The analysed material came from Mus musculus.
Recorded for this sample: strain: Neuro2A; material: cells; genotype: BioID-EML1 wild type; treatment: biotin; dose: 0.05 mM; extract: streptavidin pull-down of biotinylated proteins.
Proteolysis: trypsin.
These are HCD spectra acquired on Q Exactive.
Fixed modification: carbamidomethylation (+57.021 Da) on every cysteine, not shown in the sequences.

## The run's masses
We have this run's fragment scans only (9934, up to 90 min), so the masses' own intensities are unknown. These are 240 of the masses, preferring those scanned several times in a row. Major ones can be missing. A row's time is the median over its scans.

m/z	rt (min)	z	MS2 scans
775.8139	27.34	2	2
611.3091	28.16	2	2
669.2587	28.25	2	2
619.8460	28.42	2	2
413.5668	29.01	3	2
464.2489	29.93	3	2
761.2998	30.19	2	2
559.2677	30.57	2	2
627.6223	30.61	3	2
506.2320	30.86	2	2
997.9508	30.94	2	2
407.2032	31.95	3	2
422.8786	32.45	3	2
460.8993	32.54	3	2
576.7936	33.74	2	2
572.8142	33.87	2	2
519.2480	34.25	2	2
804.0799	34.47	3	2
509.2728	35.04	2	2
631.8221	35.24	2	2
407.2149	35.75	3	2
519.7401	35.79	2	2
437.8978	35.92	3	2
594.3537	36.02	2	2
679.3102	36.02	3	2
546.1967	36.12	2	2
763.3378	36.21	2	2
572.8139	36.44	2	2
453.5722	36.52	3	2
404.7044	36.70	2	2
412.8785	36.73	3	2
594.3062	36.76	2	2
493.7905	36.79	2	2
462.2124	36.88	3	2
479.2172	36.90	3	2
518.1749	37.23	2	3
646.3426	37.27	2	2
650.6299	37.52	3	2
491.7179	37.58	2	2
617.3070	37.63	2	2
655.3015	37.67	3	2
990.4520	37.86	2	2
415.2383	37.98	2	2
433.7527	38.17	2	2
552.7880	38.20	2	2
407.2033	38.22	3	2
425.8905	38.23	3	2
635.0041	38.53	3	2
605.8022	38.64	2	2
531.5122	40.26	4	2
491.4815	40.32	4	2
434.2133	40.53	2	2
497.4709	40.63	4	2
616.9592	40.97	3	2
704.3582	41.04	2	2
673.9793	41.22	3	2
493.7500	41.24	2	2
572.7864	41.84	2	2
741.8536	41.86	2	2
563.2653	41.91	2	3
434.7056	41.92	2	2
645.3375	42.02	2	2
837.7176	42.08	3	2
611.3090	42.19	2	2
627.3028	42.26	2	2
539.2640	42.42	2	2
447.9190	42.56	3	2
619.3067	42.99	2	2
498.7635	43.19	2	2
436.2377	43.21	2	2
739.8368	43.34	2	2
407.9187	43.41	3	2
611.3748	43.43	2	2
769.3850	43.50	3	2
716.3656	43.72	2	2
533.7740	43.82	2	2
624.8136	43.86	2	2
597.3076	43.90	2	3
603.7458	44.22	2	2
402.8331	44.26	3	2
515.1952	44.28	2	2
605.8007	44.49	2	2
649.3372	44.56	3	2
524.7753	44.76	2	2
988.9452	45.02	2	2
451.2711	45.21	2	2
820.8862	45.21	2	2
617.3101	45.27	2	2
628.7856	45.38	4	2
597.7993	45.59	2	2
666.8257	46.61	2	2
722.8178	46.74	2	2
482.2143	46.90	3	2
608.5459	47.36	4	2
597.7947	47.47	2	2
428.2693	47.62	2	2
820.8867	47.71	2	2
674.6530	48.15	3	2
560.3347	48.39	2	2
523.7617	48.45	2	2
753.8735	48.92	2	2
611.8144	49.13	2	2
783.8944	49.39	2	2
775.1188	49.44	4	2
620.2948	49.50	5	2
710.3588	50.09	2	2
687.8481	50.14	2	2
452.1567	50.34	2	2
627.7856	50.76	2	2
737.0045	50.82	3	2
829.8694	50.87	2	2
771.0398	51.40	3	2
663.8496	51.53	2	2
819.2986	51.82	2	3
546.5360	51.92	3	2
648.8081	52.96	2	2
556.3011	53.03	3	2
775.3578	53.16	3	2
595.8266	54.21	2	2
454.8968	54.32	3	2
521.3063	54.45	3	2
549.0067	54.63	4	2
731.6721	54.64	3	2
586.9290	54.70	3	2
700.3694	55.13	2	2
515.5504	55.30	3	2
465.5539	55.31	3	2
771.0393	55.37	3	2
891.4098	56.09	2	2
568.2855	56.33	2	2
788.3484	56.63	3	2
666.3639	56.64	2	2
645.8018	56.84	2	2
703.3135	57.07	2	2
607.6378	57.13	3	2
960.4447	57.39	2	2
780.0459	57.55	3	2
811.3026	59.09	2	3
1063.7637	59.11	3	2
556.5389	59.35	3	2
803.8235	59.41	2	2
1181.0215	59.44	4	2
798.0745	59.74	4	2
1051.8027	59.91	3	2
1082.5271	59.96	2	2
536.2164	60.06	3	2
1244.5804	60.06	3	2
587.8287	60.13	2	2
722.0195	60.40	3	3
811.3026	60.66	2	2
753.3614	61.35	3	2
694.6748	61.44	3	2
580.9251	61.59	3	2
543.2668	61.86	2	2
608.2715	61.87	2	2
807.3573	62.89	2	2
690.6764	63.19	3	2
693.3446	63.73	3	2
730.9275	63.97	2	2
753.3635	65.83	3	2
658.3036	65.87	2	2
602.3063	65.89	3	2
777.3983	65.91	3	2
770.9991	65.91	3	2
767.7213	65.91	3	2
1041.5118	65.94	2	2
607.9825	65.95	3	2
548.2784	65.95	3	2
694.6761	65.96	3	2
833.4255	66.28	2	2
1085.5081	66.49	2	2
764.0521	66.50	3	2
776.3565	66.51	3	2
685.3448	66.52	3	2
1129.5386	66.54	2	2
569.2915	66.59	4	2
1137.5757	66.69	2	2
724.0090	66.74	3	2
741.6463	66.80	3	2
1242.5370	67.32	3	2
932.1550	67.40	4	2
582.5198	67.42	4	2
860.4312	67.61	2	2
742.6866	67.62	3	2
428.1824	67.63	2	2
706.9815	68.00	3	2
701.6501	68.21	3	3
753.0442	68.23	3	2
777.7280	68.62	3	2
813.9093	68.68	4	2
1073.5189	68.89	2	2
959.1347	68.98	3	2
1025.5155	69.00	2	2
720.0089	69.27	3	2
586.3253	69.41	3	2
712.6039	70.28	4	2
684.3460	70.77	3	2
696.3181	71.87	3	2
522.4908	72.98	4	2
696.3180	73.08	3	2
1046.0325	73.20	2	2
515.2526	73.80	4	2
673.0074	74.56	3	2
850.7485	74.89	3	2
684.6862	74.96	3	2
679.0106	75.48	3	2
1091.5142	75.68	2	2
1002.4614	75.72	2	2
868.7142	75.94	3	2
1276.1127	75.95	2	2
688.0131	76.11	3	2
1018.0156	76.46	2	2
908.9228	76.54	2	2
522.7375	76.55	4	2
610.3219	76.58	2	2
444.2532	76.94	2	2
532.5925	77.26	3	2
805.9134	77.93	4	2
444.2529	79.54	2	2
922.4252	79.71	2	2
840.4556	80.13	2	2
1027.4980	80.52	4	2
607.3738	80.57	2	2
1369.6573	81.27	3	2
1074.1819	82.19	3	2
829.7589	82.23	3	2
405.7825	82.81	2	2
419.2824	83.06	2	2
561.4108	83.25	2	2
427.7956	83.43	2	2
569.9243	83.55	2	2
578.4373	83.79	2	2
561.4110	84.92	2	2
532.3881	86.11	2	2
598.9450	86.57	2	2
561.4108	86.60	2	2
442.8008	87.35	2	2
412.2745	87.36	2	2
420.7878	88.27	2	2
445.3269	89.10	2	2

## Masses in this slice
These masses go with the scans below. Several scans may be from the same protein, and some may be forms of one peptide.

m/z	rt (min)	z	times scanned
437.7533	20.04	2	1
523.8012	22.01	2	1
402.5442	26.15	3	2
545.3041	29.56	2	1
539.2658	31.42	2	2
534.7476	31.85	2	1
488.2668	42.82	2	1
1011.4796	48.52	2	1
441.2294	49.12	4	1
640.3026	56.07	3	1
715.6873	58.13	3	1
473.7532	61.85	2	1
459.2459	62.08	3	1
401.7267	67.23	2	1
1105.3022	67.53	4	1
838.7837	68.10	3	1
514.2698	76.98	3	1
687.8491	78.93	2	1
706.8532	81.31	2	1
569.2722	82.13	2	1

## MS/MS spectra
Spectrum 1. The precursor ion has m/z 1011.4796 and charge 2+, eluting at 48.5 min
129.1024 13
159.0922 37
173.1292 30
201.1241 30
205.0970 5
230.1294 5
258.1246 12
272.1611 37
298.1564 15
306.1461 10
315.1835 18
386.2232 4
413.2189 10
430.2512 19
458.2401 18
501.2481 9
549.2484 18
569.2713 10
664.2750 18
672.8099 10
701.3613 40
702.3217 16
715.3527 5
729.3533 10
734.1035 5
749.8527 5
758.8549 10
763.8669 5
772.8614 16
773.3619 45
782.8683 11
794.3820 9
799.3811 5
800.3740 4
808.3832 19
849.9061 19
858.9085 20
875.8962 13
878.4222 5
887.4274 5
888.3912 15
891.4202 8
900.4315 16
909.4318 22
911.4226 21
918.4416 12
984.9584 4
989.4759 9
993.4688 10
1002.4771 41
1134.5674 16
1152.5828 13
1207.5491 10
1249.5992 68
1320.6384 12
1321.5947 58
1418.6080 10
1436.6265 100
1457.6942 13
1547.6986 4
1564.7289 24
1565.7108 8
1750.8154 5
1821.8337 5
Annotation: no assignments
Peptide call: unassigned

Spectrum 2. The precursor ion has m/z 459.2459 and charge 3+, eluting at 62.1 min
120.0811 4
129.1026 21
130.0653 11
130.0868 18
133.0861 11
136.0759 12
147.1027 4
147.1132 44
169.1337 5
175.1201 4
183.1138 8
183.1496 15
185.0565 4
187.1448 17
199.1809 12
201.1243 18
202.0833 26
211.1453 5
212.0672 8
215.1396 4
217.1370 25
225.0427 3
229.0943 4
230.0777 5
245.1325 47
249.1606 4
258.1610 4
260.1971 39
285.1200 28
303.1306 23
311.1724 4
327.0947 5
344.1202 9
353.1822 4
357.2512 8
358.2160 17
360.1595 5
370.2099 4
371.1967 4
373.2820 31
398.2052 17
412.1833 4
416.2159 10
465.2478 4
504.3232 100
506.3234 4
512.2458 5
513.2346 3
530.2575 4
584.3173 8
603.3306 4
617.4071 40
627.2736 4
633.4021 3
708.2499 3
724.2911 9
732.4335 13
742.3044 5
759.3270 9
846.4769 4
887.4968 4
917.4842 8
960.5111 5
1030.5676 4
Annotation: 147.1132 is y1 +K | 260.1971 is y2 +I | 373.2820 is y3 +L | 187.1448 is y3++ | 504.3232 is y4 +M | 617.4071 is y5 +I | 732.4335 is y6 +D | 846.4769 is y7 +N | 202.0833 is b2 +SN | 303.1306 is b3 +T | 416.2159 is b4 +L | 530.2575 is b5 +N | 759.3270 is b7 +ND | 129.1026 is y1-H2O | 130.0868 is y1-NH3 | 185.0565 is b2-NH3 | 285.1200 is b3-H2O | 398.2052 is b4-H2O | 512.2458 is b5-H2O | 513.2346 is b5-NH3 | 627.2736 is b6-NH3 | 742.3044 is b7-NH3 | 215.1396 is int TL | 217.1370 is int IM-CO | 229.0943 is int NN | 230.0777 is int ND | 245.1325 is int IM | 344.1202 is int NND | 358.2160 is int IML | 360.1595 is int DIM
Peptide call: SNTLNNDIMLIK
Confidence: high
Protein: Serine protease 1 (PRSS1, P00760, Bos taurus), a common contaminant

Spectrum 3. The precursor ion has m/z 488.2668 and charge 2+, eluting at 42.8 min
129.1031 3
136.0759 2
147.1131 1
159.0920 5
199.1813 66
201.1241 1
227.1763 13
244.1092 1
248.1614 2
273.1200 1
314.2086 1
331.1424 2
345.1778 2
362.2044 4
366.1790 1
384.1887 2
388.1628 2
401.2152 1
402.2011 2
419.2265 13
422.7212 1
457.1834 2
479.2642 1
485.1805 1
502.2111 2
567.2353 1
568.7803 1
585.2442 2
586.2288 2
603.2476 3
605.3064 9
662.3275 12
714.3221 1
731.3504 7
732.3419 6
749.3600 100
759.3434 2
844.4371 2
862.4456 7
Annotation: 147.1131 is y1 +K | 248.1614 is y2 +T | 362.2044 is y3 +N | 419.2265 is y4 +G | 605.3064 is y5 +W | 662.3275 is y6 +G | 749.3600 is y7 +S | 862.4456 is y8 +I | 227.1763 is b2 +LI | 314.2086 is b3 +S | 129.1031 is y1-H2O | 345.1778 is y3-NH3 | 401.2152 is y4-H2O | 402.2011 is y4-NH3 | 731.3504 is y7-H2O | 366.1790 is y7-H2O++ | 844.4371 is y8-H2O | 422.7212 is y8-H2O++ | 199.1813 is a2 | 479.2642 is precursor-H2O++ | 201.1241 is int IS | 244.1092 is int GW | 273.1200 is int GNT | 331.1424 is int SGW | 388.1628 is int SGWG | 159.0920 is immonium W
Peptide call: LISGWGNTK
Confidence: high
Protein: Serine protease 1 (PRSS1, P00760, Bos taurus), a common contaminant

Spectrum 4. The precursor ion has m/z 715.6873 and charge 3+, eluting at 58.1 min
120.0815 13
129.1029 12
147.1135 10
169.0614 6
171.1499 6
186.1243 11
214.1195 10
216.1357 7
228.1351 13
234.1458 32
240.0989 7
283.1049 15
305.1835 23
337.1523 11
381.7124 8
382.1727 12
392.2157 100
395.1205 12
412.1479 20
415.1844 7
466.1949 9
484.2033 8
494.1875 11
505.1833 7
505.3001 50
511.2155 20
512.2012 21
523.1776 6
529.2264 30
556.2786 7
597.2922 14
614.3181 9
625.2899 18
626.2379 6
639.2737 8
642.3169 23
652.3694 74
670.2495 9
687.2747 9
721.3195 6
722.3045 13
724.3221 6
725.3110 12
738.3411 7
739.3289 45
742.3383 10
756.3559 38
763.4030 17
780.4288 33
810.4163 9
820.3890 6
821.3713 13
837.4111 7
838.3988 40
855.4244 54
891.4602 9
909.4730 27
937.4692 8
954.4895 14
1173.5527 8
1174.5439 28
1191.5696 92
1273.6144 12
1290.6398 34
Annotation: 147.1135 is y1 +K | 234.1458 is y2 +S | 305.1835 is y3 +A | 392.2157 is y4 +S | 505.3001 is y5 +I | 652.3694 is y6 +F | 780.4288 is y7 +Q | 909.4730 is y8 +E | 1191.5696 is y11 +E(-18.01)GN | 1290.6398 is y12 +V | 415.1844 is b4 | 529.2264 is b5 +N | 642.3169 is b6 +I | 756.3559 is b7 +N | 855.4244 is b8 +V | 954.4895 is b9 +V | 129.1029 is y1-H2O | 216.1357 is y2-H2O | 763.4030 is y7-NH3 | 381.7124 is y7-H2O++ | 891.4602 is y8-H2O | 1173.5527 is y11-H2O | 1174.5439 is y11-NH3 | 1273.6144 is y12-NH3 | 511.2155 is b5-H2O | 512.2012 is b5-NH3 | 625.2899 is b6-NH3 | 738.3411 is b7-H2O | 739.3289 is b7-NH3 | 837.4111 is b8-H2O | 838.3988 is b8-NH3 | 937.4692 is b9-NH3 | 614.3181 is a6 | 169.0614 is int E(-18.01)G | 186.1243 is int NV-CO | 214.1195 is int NV | 228.1351 is int NI | 283.1049 is int E(-18.01)GN | 382.1727 is int VE(-18.01)GN | 412.1479 is int E(-18.01)GNE | 120.0815 is immonium F
Peptide call: LGEDNINVVE(-18.01)GNEQFISASK
Confidence: fairly high
Protein: Serine protease 1 (PRSS1, P00760, Bos taurus), a common contaminant

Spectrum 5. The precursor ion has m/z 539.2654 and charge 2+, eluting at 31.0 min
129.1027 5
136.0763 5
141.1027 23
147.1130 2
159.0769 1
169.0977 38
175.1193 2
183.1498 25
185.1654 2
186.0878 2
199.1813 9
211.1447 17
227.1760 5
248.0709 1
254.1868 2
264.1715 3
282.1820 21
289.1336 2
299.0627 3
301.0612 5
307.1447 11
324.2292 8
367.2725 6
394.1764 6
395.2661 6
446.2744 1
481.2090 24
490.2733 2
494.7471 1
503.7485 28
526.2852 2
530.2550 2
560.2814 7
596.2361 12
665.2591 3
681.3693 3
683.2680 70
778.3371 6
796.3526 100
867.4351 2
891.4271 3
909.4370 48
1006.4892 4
Annotation: 147.1130 is y1 +K | 307.1447 is y2 +C | 394.1764 is y3 +S | 481.2090 is y4 +S | 596.2361 is y5 +D | 683.2680 is y6 +S | 796.3526 is y7 +L | 909.4370 is y8 +I | 1006.4892 is y9 +P | 503.7485 is y9++ | 169.0977 is b2 +AP | 282.1820 is b3 +I | 395.2661 is b4 +L | 129.1027 is y1-H2O | 289.1336 is y2-H2O | 665.2591 is y6-H2O | 778.3371 is y7-H2O | 891.4271 is y8-H2O | 494.7471 is y9-H2O++ | 264.1715 is b3-H2O | 141.1027 is a2 | 254.1868 is a3 | 367.2725 is a4 | 183.1498 is int PI-CO | 199.1813 is int IL-CO | 211.1447 is int PI | 227.1760 is int IL | 248.0709 is int SC | 324.2292 is int PIL | 526.2852 is int PILSD
Peptide call: APILSDSSCK
Confidence: high
Protein: Serine protease 1 (PRSS1, P00760, Bos taurus), a common contaminant

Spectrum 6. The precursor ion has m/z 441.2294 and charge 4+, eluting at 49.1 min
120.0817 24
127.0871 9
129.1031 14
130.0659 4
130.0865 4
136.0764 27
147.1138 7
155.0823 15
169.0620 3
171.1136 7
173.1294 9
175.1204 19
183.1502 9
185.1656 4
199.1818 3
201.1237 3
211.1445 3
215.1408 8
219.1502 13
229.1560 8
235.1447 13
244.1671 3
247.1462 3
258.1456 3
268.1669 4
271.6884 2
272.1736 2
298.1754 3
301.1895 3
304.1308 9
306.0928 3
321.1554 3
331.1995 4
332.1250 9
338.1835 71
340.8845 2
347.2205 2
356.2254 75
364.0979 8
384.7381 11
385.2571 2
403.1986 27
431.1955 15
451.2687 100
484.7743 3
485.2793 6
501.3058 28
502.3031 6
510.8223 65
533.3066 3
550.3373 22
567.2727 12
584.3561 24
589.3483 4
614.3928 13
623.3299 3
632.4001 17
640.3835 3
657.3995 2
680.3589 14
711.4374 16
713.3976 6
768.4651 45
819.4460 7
Annotation: no assignments
Peptide call: no peptide assigned

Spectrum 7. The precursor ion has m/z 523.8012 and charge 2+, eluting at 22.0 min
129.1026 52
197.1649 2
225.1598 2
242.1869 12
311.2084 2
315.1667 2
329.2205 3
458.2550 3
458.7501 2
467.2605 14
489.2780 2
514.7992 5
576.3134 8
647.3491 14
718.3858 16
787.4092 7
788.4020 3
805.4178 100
Annotation: 489.2780 is y4 | 576.3134 is y5 +S | 647.3491 is y6 +A | 718.3858 is y7 +A | 805.4178 is y8 +S | 467.2605 is y9++ +K | 242.1869 is b2 +LK | 329.2205 is b3 +S | 787.4092 is y8-H2O | 458.2550 is y9-H2O++ | 458.7501 is y9-NH3++ | 225.1598 is b2-NH3 | 311.2084 is b3-H2O | 514.7992 is precursor-H2O++ | 315.1667 is int SLN
Peptide call: LKSAASLNSR
Confidence: high
Protein: Serine protease 1 (PRSS1, P00760, Bos taurus), a common contaminant

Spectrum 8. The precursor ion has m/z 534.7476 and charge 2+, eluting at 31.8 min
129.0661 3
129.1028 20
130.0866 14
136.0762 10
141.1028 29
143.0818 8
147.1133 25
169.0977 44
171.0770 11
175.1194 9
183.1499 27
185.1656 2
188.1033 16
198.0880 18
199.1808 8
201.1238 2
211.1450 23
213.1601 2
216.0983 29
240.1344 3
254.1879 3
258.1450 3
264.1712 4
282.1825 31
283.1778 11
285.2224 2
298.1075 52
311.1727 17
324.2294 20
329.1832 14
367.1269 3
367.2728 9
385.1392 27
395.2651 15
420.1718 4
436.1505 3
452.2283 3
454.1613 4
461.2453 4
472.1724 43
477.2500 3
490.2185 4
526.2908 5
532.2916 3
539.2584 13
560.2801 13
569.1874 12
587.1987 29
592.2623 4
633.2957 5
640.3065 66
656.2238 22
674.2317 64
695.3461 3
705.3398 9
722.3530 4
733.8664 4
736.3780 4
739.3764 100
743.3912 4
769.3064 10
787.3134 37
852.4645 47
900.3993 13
Annotation: no assignments
Peptide call: not identified
Seems to contain ions of: NTIVTSYNR [z=2] - 175.1194 is y1 | 216.0983 is b2 | 329.1832 is b3 | 452.2283 is y3 | 539.2584 is y4 | 640.3065 is y5 | 739.3764 is y6

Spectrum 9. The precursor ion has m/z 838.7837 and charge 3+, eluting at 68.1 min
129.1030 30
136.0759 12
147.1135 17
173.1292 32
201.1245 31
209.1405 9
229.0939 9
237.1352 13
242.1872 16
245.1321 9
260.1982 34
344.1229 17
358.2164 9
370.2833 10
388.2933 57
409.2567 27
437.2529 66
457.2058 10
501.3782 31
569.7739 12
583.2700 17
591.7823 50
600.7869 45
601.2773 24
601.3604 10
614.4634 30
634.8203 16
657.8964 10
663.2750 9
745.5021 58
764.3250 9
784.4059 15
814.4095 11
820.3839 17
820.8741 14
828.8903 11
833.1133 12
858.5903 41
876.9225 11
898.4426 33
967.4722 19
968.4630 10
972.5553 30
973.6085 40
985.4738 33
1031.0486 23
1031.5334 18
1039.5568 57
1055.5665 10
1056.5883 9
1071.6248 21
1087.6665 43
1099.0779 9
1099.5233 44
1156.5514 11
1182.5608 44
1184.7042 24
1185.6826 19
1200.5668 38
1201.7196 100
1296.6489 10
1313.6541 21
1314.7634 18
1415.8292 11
Annotation: 147.1135 is y1 +K | 260.1982 is y2 +L | 388.2933 is y3 +K | 501.3782 is y4 +I | 614.4634 is y5 +L | 745.5021 is y6 +M | 858.5903 is y7 +I | 973.6085 is y8 +D | 1087.6665 is y9 +N | 1201.7196 is y10 +N | 601.3604 is y10++ | 657.8964 is y11++ +L | 1415.8292 is y12 +T | 1039.5568 is y18++ | 201.1245 is b2 +SI | 437.2529 is b4 +VH | 784.4059 is b7 +PSY | 898.4426 is b8 +N | 985.4738 is b9 +S | 1099.5233 is b10 +N | 1200.5668 is b11 +T | 600.7869 is b11++ | 1313.6541 is b12 +L | 828.8903 is b15++ +NND | 129.1030 is y1-H2O | 242.1872 is y2-H2O | 370.2833 is y3-H2O | 1031.0486 is y18-NH3++ | 1099.0779 is y19-H2O++ | 967.4722 is b9-H2O | 968.4630 is b9-NH3 | 1182.5608 is b11-H2O | 591.7823 is b11-H2O++ | 820.3839 is b15-NH3++ | 876.9225 is b16-NH3++ | 173.1292 is a2 | 409.2567 is a4 | 833.1133 is precursor-NH3+++ | 209.1405 is int VH-CO | 229.0939 is int NN | 237.1352 is int VH | 245.1321 is int IM | 344.1229 is int NND | 358.2164 is int IML | 457.2058 is int LNND | 663.2750 is int PSYNSN | 136.0759 is immonium Y
Peptide call: SIVHPSYNSNTLNNDIMLIKLK
Confidence: high
Protein: Serine protease 1 (PRSS1, P00760, Bos taurus), a common contaminant

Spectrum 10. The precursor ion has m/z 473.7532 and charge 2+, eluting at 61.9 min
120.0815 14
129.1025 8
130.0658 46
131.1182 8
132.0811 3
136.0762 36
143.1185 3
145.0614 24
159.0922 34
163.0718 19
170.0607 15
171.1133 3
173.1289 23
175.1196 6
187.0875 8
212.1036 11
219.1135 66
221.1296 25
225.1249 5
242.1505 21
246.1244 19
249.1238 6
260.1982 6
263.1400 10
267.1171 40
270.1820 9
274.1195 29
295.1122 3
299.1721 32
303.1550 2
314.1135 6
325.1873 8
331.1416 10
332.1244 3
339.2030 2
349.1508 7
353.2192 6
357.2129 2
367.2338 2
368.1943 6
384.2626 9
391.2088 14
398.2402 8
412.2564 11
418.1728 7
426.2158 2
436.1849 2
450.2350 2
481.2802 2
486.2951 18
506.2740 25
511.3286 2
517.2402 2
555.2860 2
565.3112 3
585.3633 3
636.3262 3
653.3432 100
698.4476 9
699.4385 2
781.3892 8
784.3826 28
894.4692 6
Annotation: 163.0718 is y2 +GS | 349.1508 is y3 +W | 436.1849 is y4 +S | 242.1505 is b2 +LQ | 299.1721 is b3 +G | 412.2564 is b4 +I | 511.3286 is b5 +V | 145.0614 is y2-H2O | 331.1416 is y3-H2O | 418.1728 is y4-H2O | 517.2402 is y5-H2O | 225.1249 is b2-NH3 | 384.2626 is a4 | 270.1820 is int GIV | 357.2129 is int GIVS | 398.2402 is int QGIV | 159.0922 is immonium W
Peptide call: LQGIVSWGS
Confidence: fairly high
Could also be: LQGLVSWGS - very low; IQGIVSWGS - very low
The sequence fits with Ile and with Leu.
Protein: Serine protease 1 (PRSS1, P00760, Bos taurus), a common contaminant

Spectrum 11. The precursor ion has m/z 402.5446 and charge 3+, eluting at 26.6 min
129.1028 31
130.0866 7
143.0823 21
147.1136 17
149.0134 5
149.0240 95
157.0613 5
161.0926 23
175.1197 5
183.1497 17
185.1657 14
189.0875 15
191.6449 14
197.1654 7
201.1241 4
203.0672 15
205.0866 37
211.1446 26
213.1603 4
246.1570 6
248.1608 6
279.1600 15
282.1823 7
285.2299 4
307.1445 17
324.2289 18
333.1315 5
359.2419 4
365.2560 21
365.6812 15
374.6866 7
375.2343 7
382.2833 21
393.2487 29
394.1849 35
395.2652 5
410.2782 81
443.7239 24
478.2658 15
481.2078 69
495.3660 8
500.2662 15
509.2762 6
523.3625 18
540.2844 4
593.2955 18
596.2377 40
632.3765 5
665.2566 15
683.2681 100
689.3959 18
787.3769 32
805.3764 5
Compared with scan 5, this peptide measures about 128.10 Da heavier. Shared peaks include scan 5's y1, y2, y4, y5 and y6. Shifted by that mass: scan 5's b3 to 410.2782 (b4 here), b4 to 523.3625 (b5 here).
Annotation: 147.1136 is y1 +K | 307.1445 is y2 +C | 481.2078 is y4 +SS | 596.2377 is y5 +D | 683.2681 is y6 +S | 410.2782 is b4 | 523.3625 is b5 +L | 129.1028 is y1-H2O | 130.0866 is y1-NH3 | 665.2566 is y6-H2O | 333.1315 is y6-H2O++ | 393.2487 is b4-NH3 | 382.2833 is a4 | 495.3660 is a5 | 282.1823 is int API | 324.2289 is int PIL | 395.2652 is int APIL
Peptide call: KAPILSDSSCK
Confidence: high
Protein: Serine protease 1 (PRSS1, P00760, Bos taurus), a common contaminant

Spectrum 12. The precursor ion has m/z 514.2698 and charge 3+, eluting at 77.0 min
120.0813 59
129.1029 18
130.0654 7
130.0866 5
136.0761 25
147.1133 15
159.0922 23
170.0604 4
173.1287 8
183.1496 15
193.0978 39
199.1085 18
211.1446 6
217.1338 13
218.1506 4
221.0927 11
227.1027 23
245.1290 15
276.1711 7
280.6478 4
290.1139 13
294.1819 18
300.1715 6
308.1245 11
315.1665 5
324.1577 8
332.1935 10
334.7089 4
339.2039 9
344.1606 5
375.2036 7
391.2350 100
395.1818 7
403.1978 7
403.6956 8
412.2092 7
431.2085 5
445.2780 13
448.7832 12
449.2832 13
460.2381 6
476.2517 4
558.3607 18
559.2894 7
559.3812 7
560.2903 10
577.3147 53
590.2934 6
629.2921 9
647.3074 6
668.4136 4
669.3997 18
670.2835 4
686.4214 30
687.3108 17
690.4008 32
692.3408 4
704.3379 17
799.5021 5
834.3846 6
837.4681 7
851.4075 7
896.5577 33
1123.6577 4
Annotation: 147.1133 is y1 +K | 294.1819 is y2 +F | 391.2350 is y3 +P | 577.3147 is y4 +W | 690.4008 is y5 +L | 837.4681 is y6 +F | 276.1711 is b2 +FK | 476.2517 is b4 +EA | 590.2934 is b5 +N | 704.3379 is b6 +N | 851.4075 is b7 +F | 129.1029 is y1-H2O | 130.0866 is y1-NH3 | 560.2903 is y4-NH3 | 280.6478 is y4-NH3++ | 687.3108 is b6-NH3 | 344.1606 is b6-NH3++ | 834.3846 is b7-NH3 | 217.1338 is int PF-CO | 245.1290 is int PF | 300.1715 is int LW | 375.2036 is int NFL | 431.2085 is int WPF | 120.0813 is immonium F | 159.0922 is immonium W
Peptide call: FKEANNFLWPFK
Confidence: high
Protein: Large ribosomal subunit protein uL30 (Rpl7, P14148)
Looks chimeric with: GYSLPEPIQLLNAK [z=3] - 218.1506 is y2 | 221.0927 is b2 | 308.1245 is b3 | 332.1935 is y3 | 445.2780 is y4 | 558.3607 is y5 | 647.3074 is b6 | 686.4214 is y6 | 799.5021 is y7 | 896.5577 is y8

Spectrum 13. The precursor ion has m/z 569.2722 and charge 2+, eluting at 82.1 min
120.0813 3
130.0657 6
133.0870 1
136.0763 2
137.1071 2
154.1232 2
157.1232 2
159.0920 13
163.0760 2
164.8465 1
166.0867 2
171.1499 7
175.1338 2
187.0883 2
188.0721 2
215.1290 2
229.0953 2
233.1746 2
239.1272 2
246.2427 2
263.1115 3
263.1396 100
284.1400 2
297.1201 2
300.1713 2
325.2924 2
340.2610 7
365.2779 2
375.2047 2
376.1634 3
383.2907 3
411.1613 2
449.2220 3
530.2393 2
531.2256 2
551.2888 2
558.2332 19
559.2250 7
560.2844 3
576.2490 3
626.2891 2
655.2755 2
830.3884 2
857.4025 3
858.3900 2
Annotation: 166.0867 is y1 +F | 263.1396 is y2 +P | 449.2220 is y3 +W | 576.2490 is b5 | 297.1201 is b3-H2O | 411.1613 is b4-H2O | 558.2332 is b5-H2O | 559.2250 is b5-NH3 | 857.4025 is b7-H2O | 858.3900 is b7-NH3 | 229.0953 is int NN | 284.1400 is int WP | 300.1713 is int LW | 375.2047 is int NFL | 376.1634 is int NNF | 120.0813 is immonium F | 159.0920 is immonium W
Peptide call: EANNFLWPF
Confidence: high
Protein: Large ribosomal subunit protein uL30 (Rpl7, P14148)

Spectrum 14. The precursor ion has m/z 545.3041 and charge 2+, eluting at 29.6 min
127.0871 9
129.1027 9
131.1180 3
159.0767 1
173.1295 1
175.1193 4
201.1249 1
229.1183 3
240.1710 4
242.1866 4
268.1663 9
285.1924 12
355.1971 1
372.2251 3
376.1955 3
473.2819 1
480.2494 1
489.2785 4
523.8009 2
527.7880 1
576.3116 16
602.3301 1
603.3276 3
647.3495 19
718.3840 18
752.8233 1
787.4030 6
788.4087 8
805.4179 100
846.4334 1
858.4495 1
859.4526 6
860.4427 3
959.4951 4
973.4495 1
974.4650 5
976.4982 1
Relative to scan 7, the neutral mass is about 43.01 Da heavier. The peaks in common include that scan's y4, y5, y6, y7 and y8. Shifted by that mass: that scan's b2 to 285.1924, b3 to 372.2251.
Annotation: 175.1193 is y1 +R | 376.1955 is y3 +NS | 489.2785 is y4 +L | 576.3116 is y5 +S | 647.3495 is y6 +A | 718.3840 is y7 +A | 805.4179 is y8 +S | 285.1924 is b2 +LK(+43.01) | 372.2251 is b3 +S | 787.4030 is y8-H2O | 959.4951 is y9-NH3 | 480.2494 is y9-NH3++ | 268.1663 is b2-NH3 | 355.1971 is b3-NH3 | 159.0767 is int SA | 173.1295 is int SL-CO | 201.1249 is int SL
Peptide call: LK(+43.01)SAASLNSR
Confidence: fairly high
Protein: Serine protease 1 (PRSS1, P00760, Bos taurus), a common contaminant

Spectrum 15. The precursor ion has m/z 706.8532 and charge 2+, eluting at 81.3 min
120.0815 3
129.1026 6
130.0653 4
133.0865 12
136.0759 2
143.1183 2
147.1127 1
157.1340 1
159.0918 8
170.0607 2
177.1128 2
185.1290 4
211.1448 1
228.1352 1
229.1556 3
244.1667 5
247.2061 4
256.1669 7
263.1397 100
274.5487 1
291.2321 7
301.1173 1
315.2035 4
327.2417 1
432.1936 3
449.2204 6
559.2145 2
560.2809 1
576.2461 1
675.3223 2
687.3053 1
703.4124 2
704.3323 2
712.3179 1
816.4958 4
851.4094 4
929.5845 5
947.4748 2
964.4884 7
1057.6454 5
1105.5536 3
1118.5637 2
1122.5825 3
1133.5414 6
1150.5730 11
Against scan 12, the neutral mass is about 128.10 Da lighter. Shared peaks include scan 12's b6 and b7. Shifted by that mass: that scan's y3 to 263.1397 (y2 here), y4 to 449.2204 (y3 here).
Annotation: 263.1397 is y2 +PF | 449.2204 is y3 +W | 704.3323 is b6 | 851.4094 is b7 +F | 964.4884 is b8 +L | 1150.5730 is b9 +W | 687.3053 is b6-NH3 | 947.4748 is b8-NH3 | 1133.5414 is b9-NH3 | 1122.5825 is a9 | 120.0815 is immonium F | 159.0918 is immonium W
Peptide call: FKEANNFLWPF
Confidence: medium
Protein: Large ribosomal subunit protein uL30 (Rpl7, P14148), if the peptide is right

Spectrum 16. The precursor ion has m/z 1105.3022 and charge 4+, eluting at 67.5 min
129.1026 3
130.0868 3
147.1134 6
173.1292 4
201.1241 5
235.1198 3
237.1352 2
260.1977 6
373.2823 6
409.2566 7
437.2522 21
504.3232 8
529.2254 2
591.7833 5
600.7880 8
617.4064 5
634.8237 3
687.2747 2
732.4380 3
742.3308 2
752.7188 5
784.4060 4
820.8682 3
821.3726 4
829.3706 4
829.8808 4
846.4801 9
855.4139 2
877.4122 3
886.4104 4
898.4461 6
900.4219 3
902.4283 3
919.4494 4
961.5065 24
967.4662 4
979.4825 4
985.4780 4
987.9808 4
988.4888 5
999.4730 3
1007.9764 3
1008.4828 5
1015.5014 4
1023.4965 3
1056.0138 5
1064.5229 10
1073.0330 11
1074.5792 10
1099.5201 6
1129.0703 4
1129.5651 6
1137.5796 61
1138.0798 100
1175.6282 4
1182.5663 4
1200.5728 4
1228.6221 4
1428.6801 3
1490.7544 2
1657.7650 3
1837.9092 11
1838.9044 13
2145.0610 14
Compared with scan 2, this peptide measures about 3042.46 Da heavier. The peaks in common include that scan's y1, y2, y3, y4, y5, y6 and y7.
Annotation: 147.1134 is y1 +K | 260.1977 is y2 +I | 373.2823 is y3 +L | 504.3232 is y4 +M | 617.4064 is y5 +I | 732.4380 is y6 +D | 846.4801 is y7 +N | 961.5065 is y8 +N(+0.98) | 1074.5792 is y9 +L | 1175.6282 is y10 +T | 1490.7544 is y13 +NSN | 1837.9092 is y16 +PSY | 919.4494 is y16++ | 987.9808 is y17++ +H | 1137.5796 is y20++ +SIV | 529.2254 is b5 | 855.4139 is b8 +INV | 2145.0610 is b20 | 1073.0330 is b20++ | 129.1026 is y1-H2O | 130.0868 is y1-NH3 | 979.4825 is y17-NH3++ | 1129.0703 is y20-NH3++ | 1064.5229 is b20-NH3++ | 173.1292 is int IS-CO | 201.1241 is int IS | 235.1198 is int HP | 237.1352 is int VH | 437.2522 is int SIVH | 988.4888 is y17++ M+1 | 1129.5651 is y20-NH3++ M+1 | 1138.0798 is y20++ M+1 | 1838.9044 is y16 M+1
Peptide call: LGEDNINVVEGNEQFISASKSIVHPSYNSNTLN(+0.98)NDIMLIK
Confidence: fairly high
Protein: Serine protease 1 (PRSS1, P00760, Bos taurus), a common contaminant

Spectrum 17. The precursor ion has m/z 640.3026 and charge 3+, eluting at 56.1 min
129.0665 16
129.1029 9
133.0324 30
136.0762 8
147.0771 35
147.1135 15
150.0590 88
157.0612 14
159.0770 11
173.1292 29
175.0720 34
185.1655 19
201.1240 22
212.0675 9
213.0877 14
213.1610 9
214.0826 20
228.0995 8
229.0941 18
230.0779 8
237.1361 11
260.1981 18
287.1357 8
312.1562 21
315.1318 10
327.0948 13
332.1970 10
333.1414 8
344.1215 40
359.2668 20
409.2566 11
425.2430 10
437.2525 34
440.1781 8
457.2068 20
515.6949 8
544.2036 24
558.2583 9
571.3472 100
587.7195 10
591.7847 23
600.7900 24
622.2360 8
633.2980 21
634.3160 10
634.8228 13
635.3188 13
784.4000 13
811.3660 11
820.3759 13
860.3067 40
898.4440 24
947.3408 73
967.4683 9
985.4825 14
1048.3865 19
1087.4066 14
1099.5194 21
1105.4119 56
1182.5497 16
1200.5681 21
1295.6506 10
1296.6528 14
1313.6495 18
Relative to scan 9, this peptide measures about 595.44 Da lighter. Recurring here: that scan's b4, b7, b8, b9, b10, b11, b11++ and b12. Moved by the same mass: that scan's y6 to 150.0590 (y1 here).
Annotation: 150.0590 is y1 +M | 201.1240 is b2 +SI | 437.2525 is b4 +VH | 784.4000 is b7 +PSY | 898.4440 is b8 +N | 985.4825 is b9 +S | 1099.5194 is b10 +N | 1200.5681 is b11 +T | 600.7900 is b11++ | 1313.6495 is b12 +L | 967.4683 is b9-H2O | 1182.5497 is b11-H2O | 591.7847 is b11-H2O++ | 1295.6506 is b12-H2O | 173.1292 is a2 | 409.2566 is a4 | 344.1215 is int NND | 457.2068 is int LNND | 136.0762 is immonium Y | 1296.6528 is b12-H2O M+1
Peptide call: SIVHPSYNSNTLNNDIM
Confidence: high
Protein: Serine protease 1 (PRSS1, P00760, Bos taurus), a common contaminant

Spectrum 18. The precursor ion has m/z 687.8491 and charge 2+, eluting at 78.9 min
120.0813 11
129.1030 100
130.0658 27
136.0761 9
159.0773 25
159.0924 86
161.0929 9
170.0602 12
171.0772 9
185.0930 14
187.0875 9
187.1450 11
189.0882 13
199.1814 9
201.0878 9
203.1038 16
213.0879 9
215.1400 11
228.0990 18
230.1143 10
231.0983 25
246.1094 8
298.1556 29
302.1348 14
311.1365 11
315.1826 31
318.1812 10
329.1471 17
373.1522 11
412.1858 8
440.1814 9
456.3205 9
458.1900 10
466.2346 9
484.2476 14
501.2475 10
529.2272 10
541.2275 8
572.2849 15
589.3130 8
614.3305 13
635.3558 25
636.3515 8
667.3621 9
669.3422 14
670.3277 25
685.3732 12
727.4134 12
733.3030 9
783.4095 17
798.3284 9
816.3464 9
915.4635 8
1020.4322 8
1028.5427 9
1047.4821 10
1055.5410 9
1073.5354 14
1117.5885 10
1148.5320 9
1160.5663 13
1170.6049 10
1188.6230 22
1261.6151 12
Annotation: no assignments
Peptide call: none found

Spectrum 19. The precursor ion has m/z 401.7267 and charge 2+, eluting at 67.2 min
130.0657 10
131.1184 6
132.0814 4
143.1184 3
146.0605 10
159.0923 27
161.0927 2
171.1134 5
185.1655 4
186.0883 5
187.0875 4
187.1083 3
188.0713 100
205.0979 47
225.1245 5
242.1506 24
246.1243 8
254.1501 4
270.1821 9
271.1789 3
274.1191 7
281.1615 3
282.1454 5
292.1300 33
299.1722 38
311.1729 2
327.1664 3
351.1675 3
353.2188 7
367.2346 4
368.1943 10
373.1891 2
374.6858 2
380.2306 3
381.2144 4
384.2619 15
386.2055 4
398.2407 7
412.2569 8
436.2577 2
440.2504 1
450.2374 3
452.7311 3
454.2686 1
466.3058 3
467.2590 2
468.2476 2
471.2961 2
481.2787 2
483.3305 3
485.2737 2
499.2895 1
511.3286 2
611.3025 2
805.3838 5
Relative to scan 10, this peptide measures about 144.05 Da lighter. Recurring here: that scan's b2, b3, b4 and b5. Shifted by that mass: scan 10's y3 to 205.0979 (y1 here), y4 to 292.1300 (y2 here).
Annotation: 205.0979 is y1 +W | 292.1300 is y2 +S | 242.1506 is b2 +LQ | 299.1722 is b3 +G | 412.2569 is b4 +I | 511.3286 is b5 +V | 187.0875 is y1-H2O | 274.1191 is y2-H2O | 373.1891 is y3-H2O | 225.1245 is b2-NH3 | 281.1615 is b3-H2O | 282.1454 is b3-NH3 | 271.1789 is a3 | 384.2619 is a4 | 483.3305 is a5 | 143.1184 is int GI-CO | 171.1134 is int GI | 186.0883 is int QG | 187.1083 is int VS | 270.1821 is int GIV | 398.2407 is int QGIV | 159.0923 is immonium W
Peptide call: LQGIVSW
Confidence: fairly high
Could also be: LQGLVSW - very low; IQGIVSW - very low
The sequence fits with Ile and with Leu.
Protein: Serine protease 1 (PRSS1, P00760, Bos taurus) (or a close relative), a common contaminant

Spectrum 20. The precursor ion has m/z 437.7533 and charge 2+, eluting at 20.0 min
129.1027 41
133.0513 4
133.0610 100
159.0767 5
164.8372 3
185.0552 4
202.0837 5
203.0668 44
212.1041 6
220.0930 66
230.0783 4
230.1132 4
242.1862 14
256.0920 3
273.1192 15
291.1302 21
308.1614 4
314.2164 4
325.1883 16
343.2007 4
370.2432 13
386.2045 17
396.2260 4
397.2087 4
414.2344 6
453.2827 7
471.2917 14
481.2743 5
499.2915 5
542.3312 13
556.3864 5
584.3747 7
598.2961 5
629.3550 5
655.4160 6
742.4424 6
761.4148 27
Annotation: 133.0610 is y1 +N | 220.0930 is y2 +S | 291.1302 is y3 +A | 761.4148 is y7 | 242.1862 is b2 +IK | 370.2432 is b3 +Q | 471.2917 is b4 +T | 584.3747 is b5 +I | 655.4160 is b6 +A | 742.4424 is b7 +S | 202.0837 is y2-H2O | 203.0668 is y2-NH3 | 273.1192 is y3-H2O | 386.2045 is y4-H2O | 453.2827 is b4-H2O | 159.0767 is int AS | 212.1041 is int QT-H2O | 230.1132 is int QT | 414.2344 is int QTIA
Peptide call: IKQTIASN
Confidence: high
Protein: Serine protease 1 (PRSS1, P00760, Bos taurus), a common contaminant

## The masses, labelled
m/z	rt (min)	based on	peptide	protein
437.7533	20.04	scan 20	IKQTIASN	PRSS1 of Bos taurus, a contaminant
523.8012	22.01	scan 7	LKSAASLNSR	PRSS1 of Bos taurus, a contaminant
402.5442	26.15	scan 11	KAPILSDSSCK	PRSS1 of Bos taurus, a contaminant
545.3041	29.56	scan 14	LK(+43.01)SAASLNSR	PRSS1 of Bos taurus, a contaminant
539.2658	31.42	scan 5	APILSDSSCK	PRSS1 of Bos taurus, a contaminant
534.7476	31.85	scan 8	unknown	-
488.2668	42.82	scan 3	LISGWGNTK	PRSS1 of Bos taurus, a contaminant
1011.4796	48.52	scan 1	unknown	-
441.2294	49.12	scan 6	unknown	-
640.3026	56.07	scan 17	SIVHPSYNSNTLNNDIM	PRSS1 of Bos taurus, a contaminant
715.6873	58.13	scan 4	LGEDNINVVE(-18.01)GNEQFISASK	PRSS1 of Bos taurus, a contaminant
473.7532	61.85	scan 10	LQGIVSWGS	PRSS1 of Bos taurus, a contaminant
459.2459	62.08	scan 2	SNTLNNDIMLIK	PRSS1 of Bos taurus, a contaminant
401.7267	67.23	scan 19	LQGIVSW	PRSS1 of Bos taurus (or a close relative), a contaminant
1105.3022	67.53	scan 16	LGEDNINVVEGNEQFISASKSIVHPSYNSNTLN(+0.98)NDIMLIK	PRSS1 of Bos taurus, a contaminant
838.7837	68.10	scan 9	SIVHPSYNSNTLNNDIMLIKLK	PRSS1 of Bos taurus, a contaminant
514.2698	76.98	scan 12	FKEANNFLWPFK	Rpl7
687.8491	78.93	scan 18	unknown	-
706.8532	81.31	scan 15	FKEANNFLWPF (uncertain)	Rpl7, if the peptide is right
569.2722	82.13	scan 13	EANNFLWPF	Rpl7

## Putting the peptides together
- Scans 2, 3, 4, 5, 7, 9, 10, 11, 14, 16, 17, 19 and 20: 12 peptides of Serine protease 1 (PRSS1, P00760, Bos taurus), a common contaminant. These scans cover residues 73-122, 140-148, 162-172, 210-218 and 239-246 of its 246 residues. 1 of the peptides could also come from a close relative.
- Scans 12 and 13: 2 peptides of Large ribosomal subunit protein uL30 (Rpl7, P14148). These scans cover residues 223-234 of its 270 residues. Scan 15 may belong here too.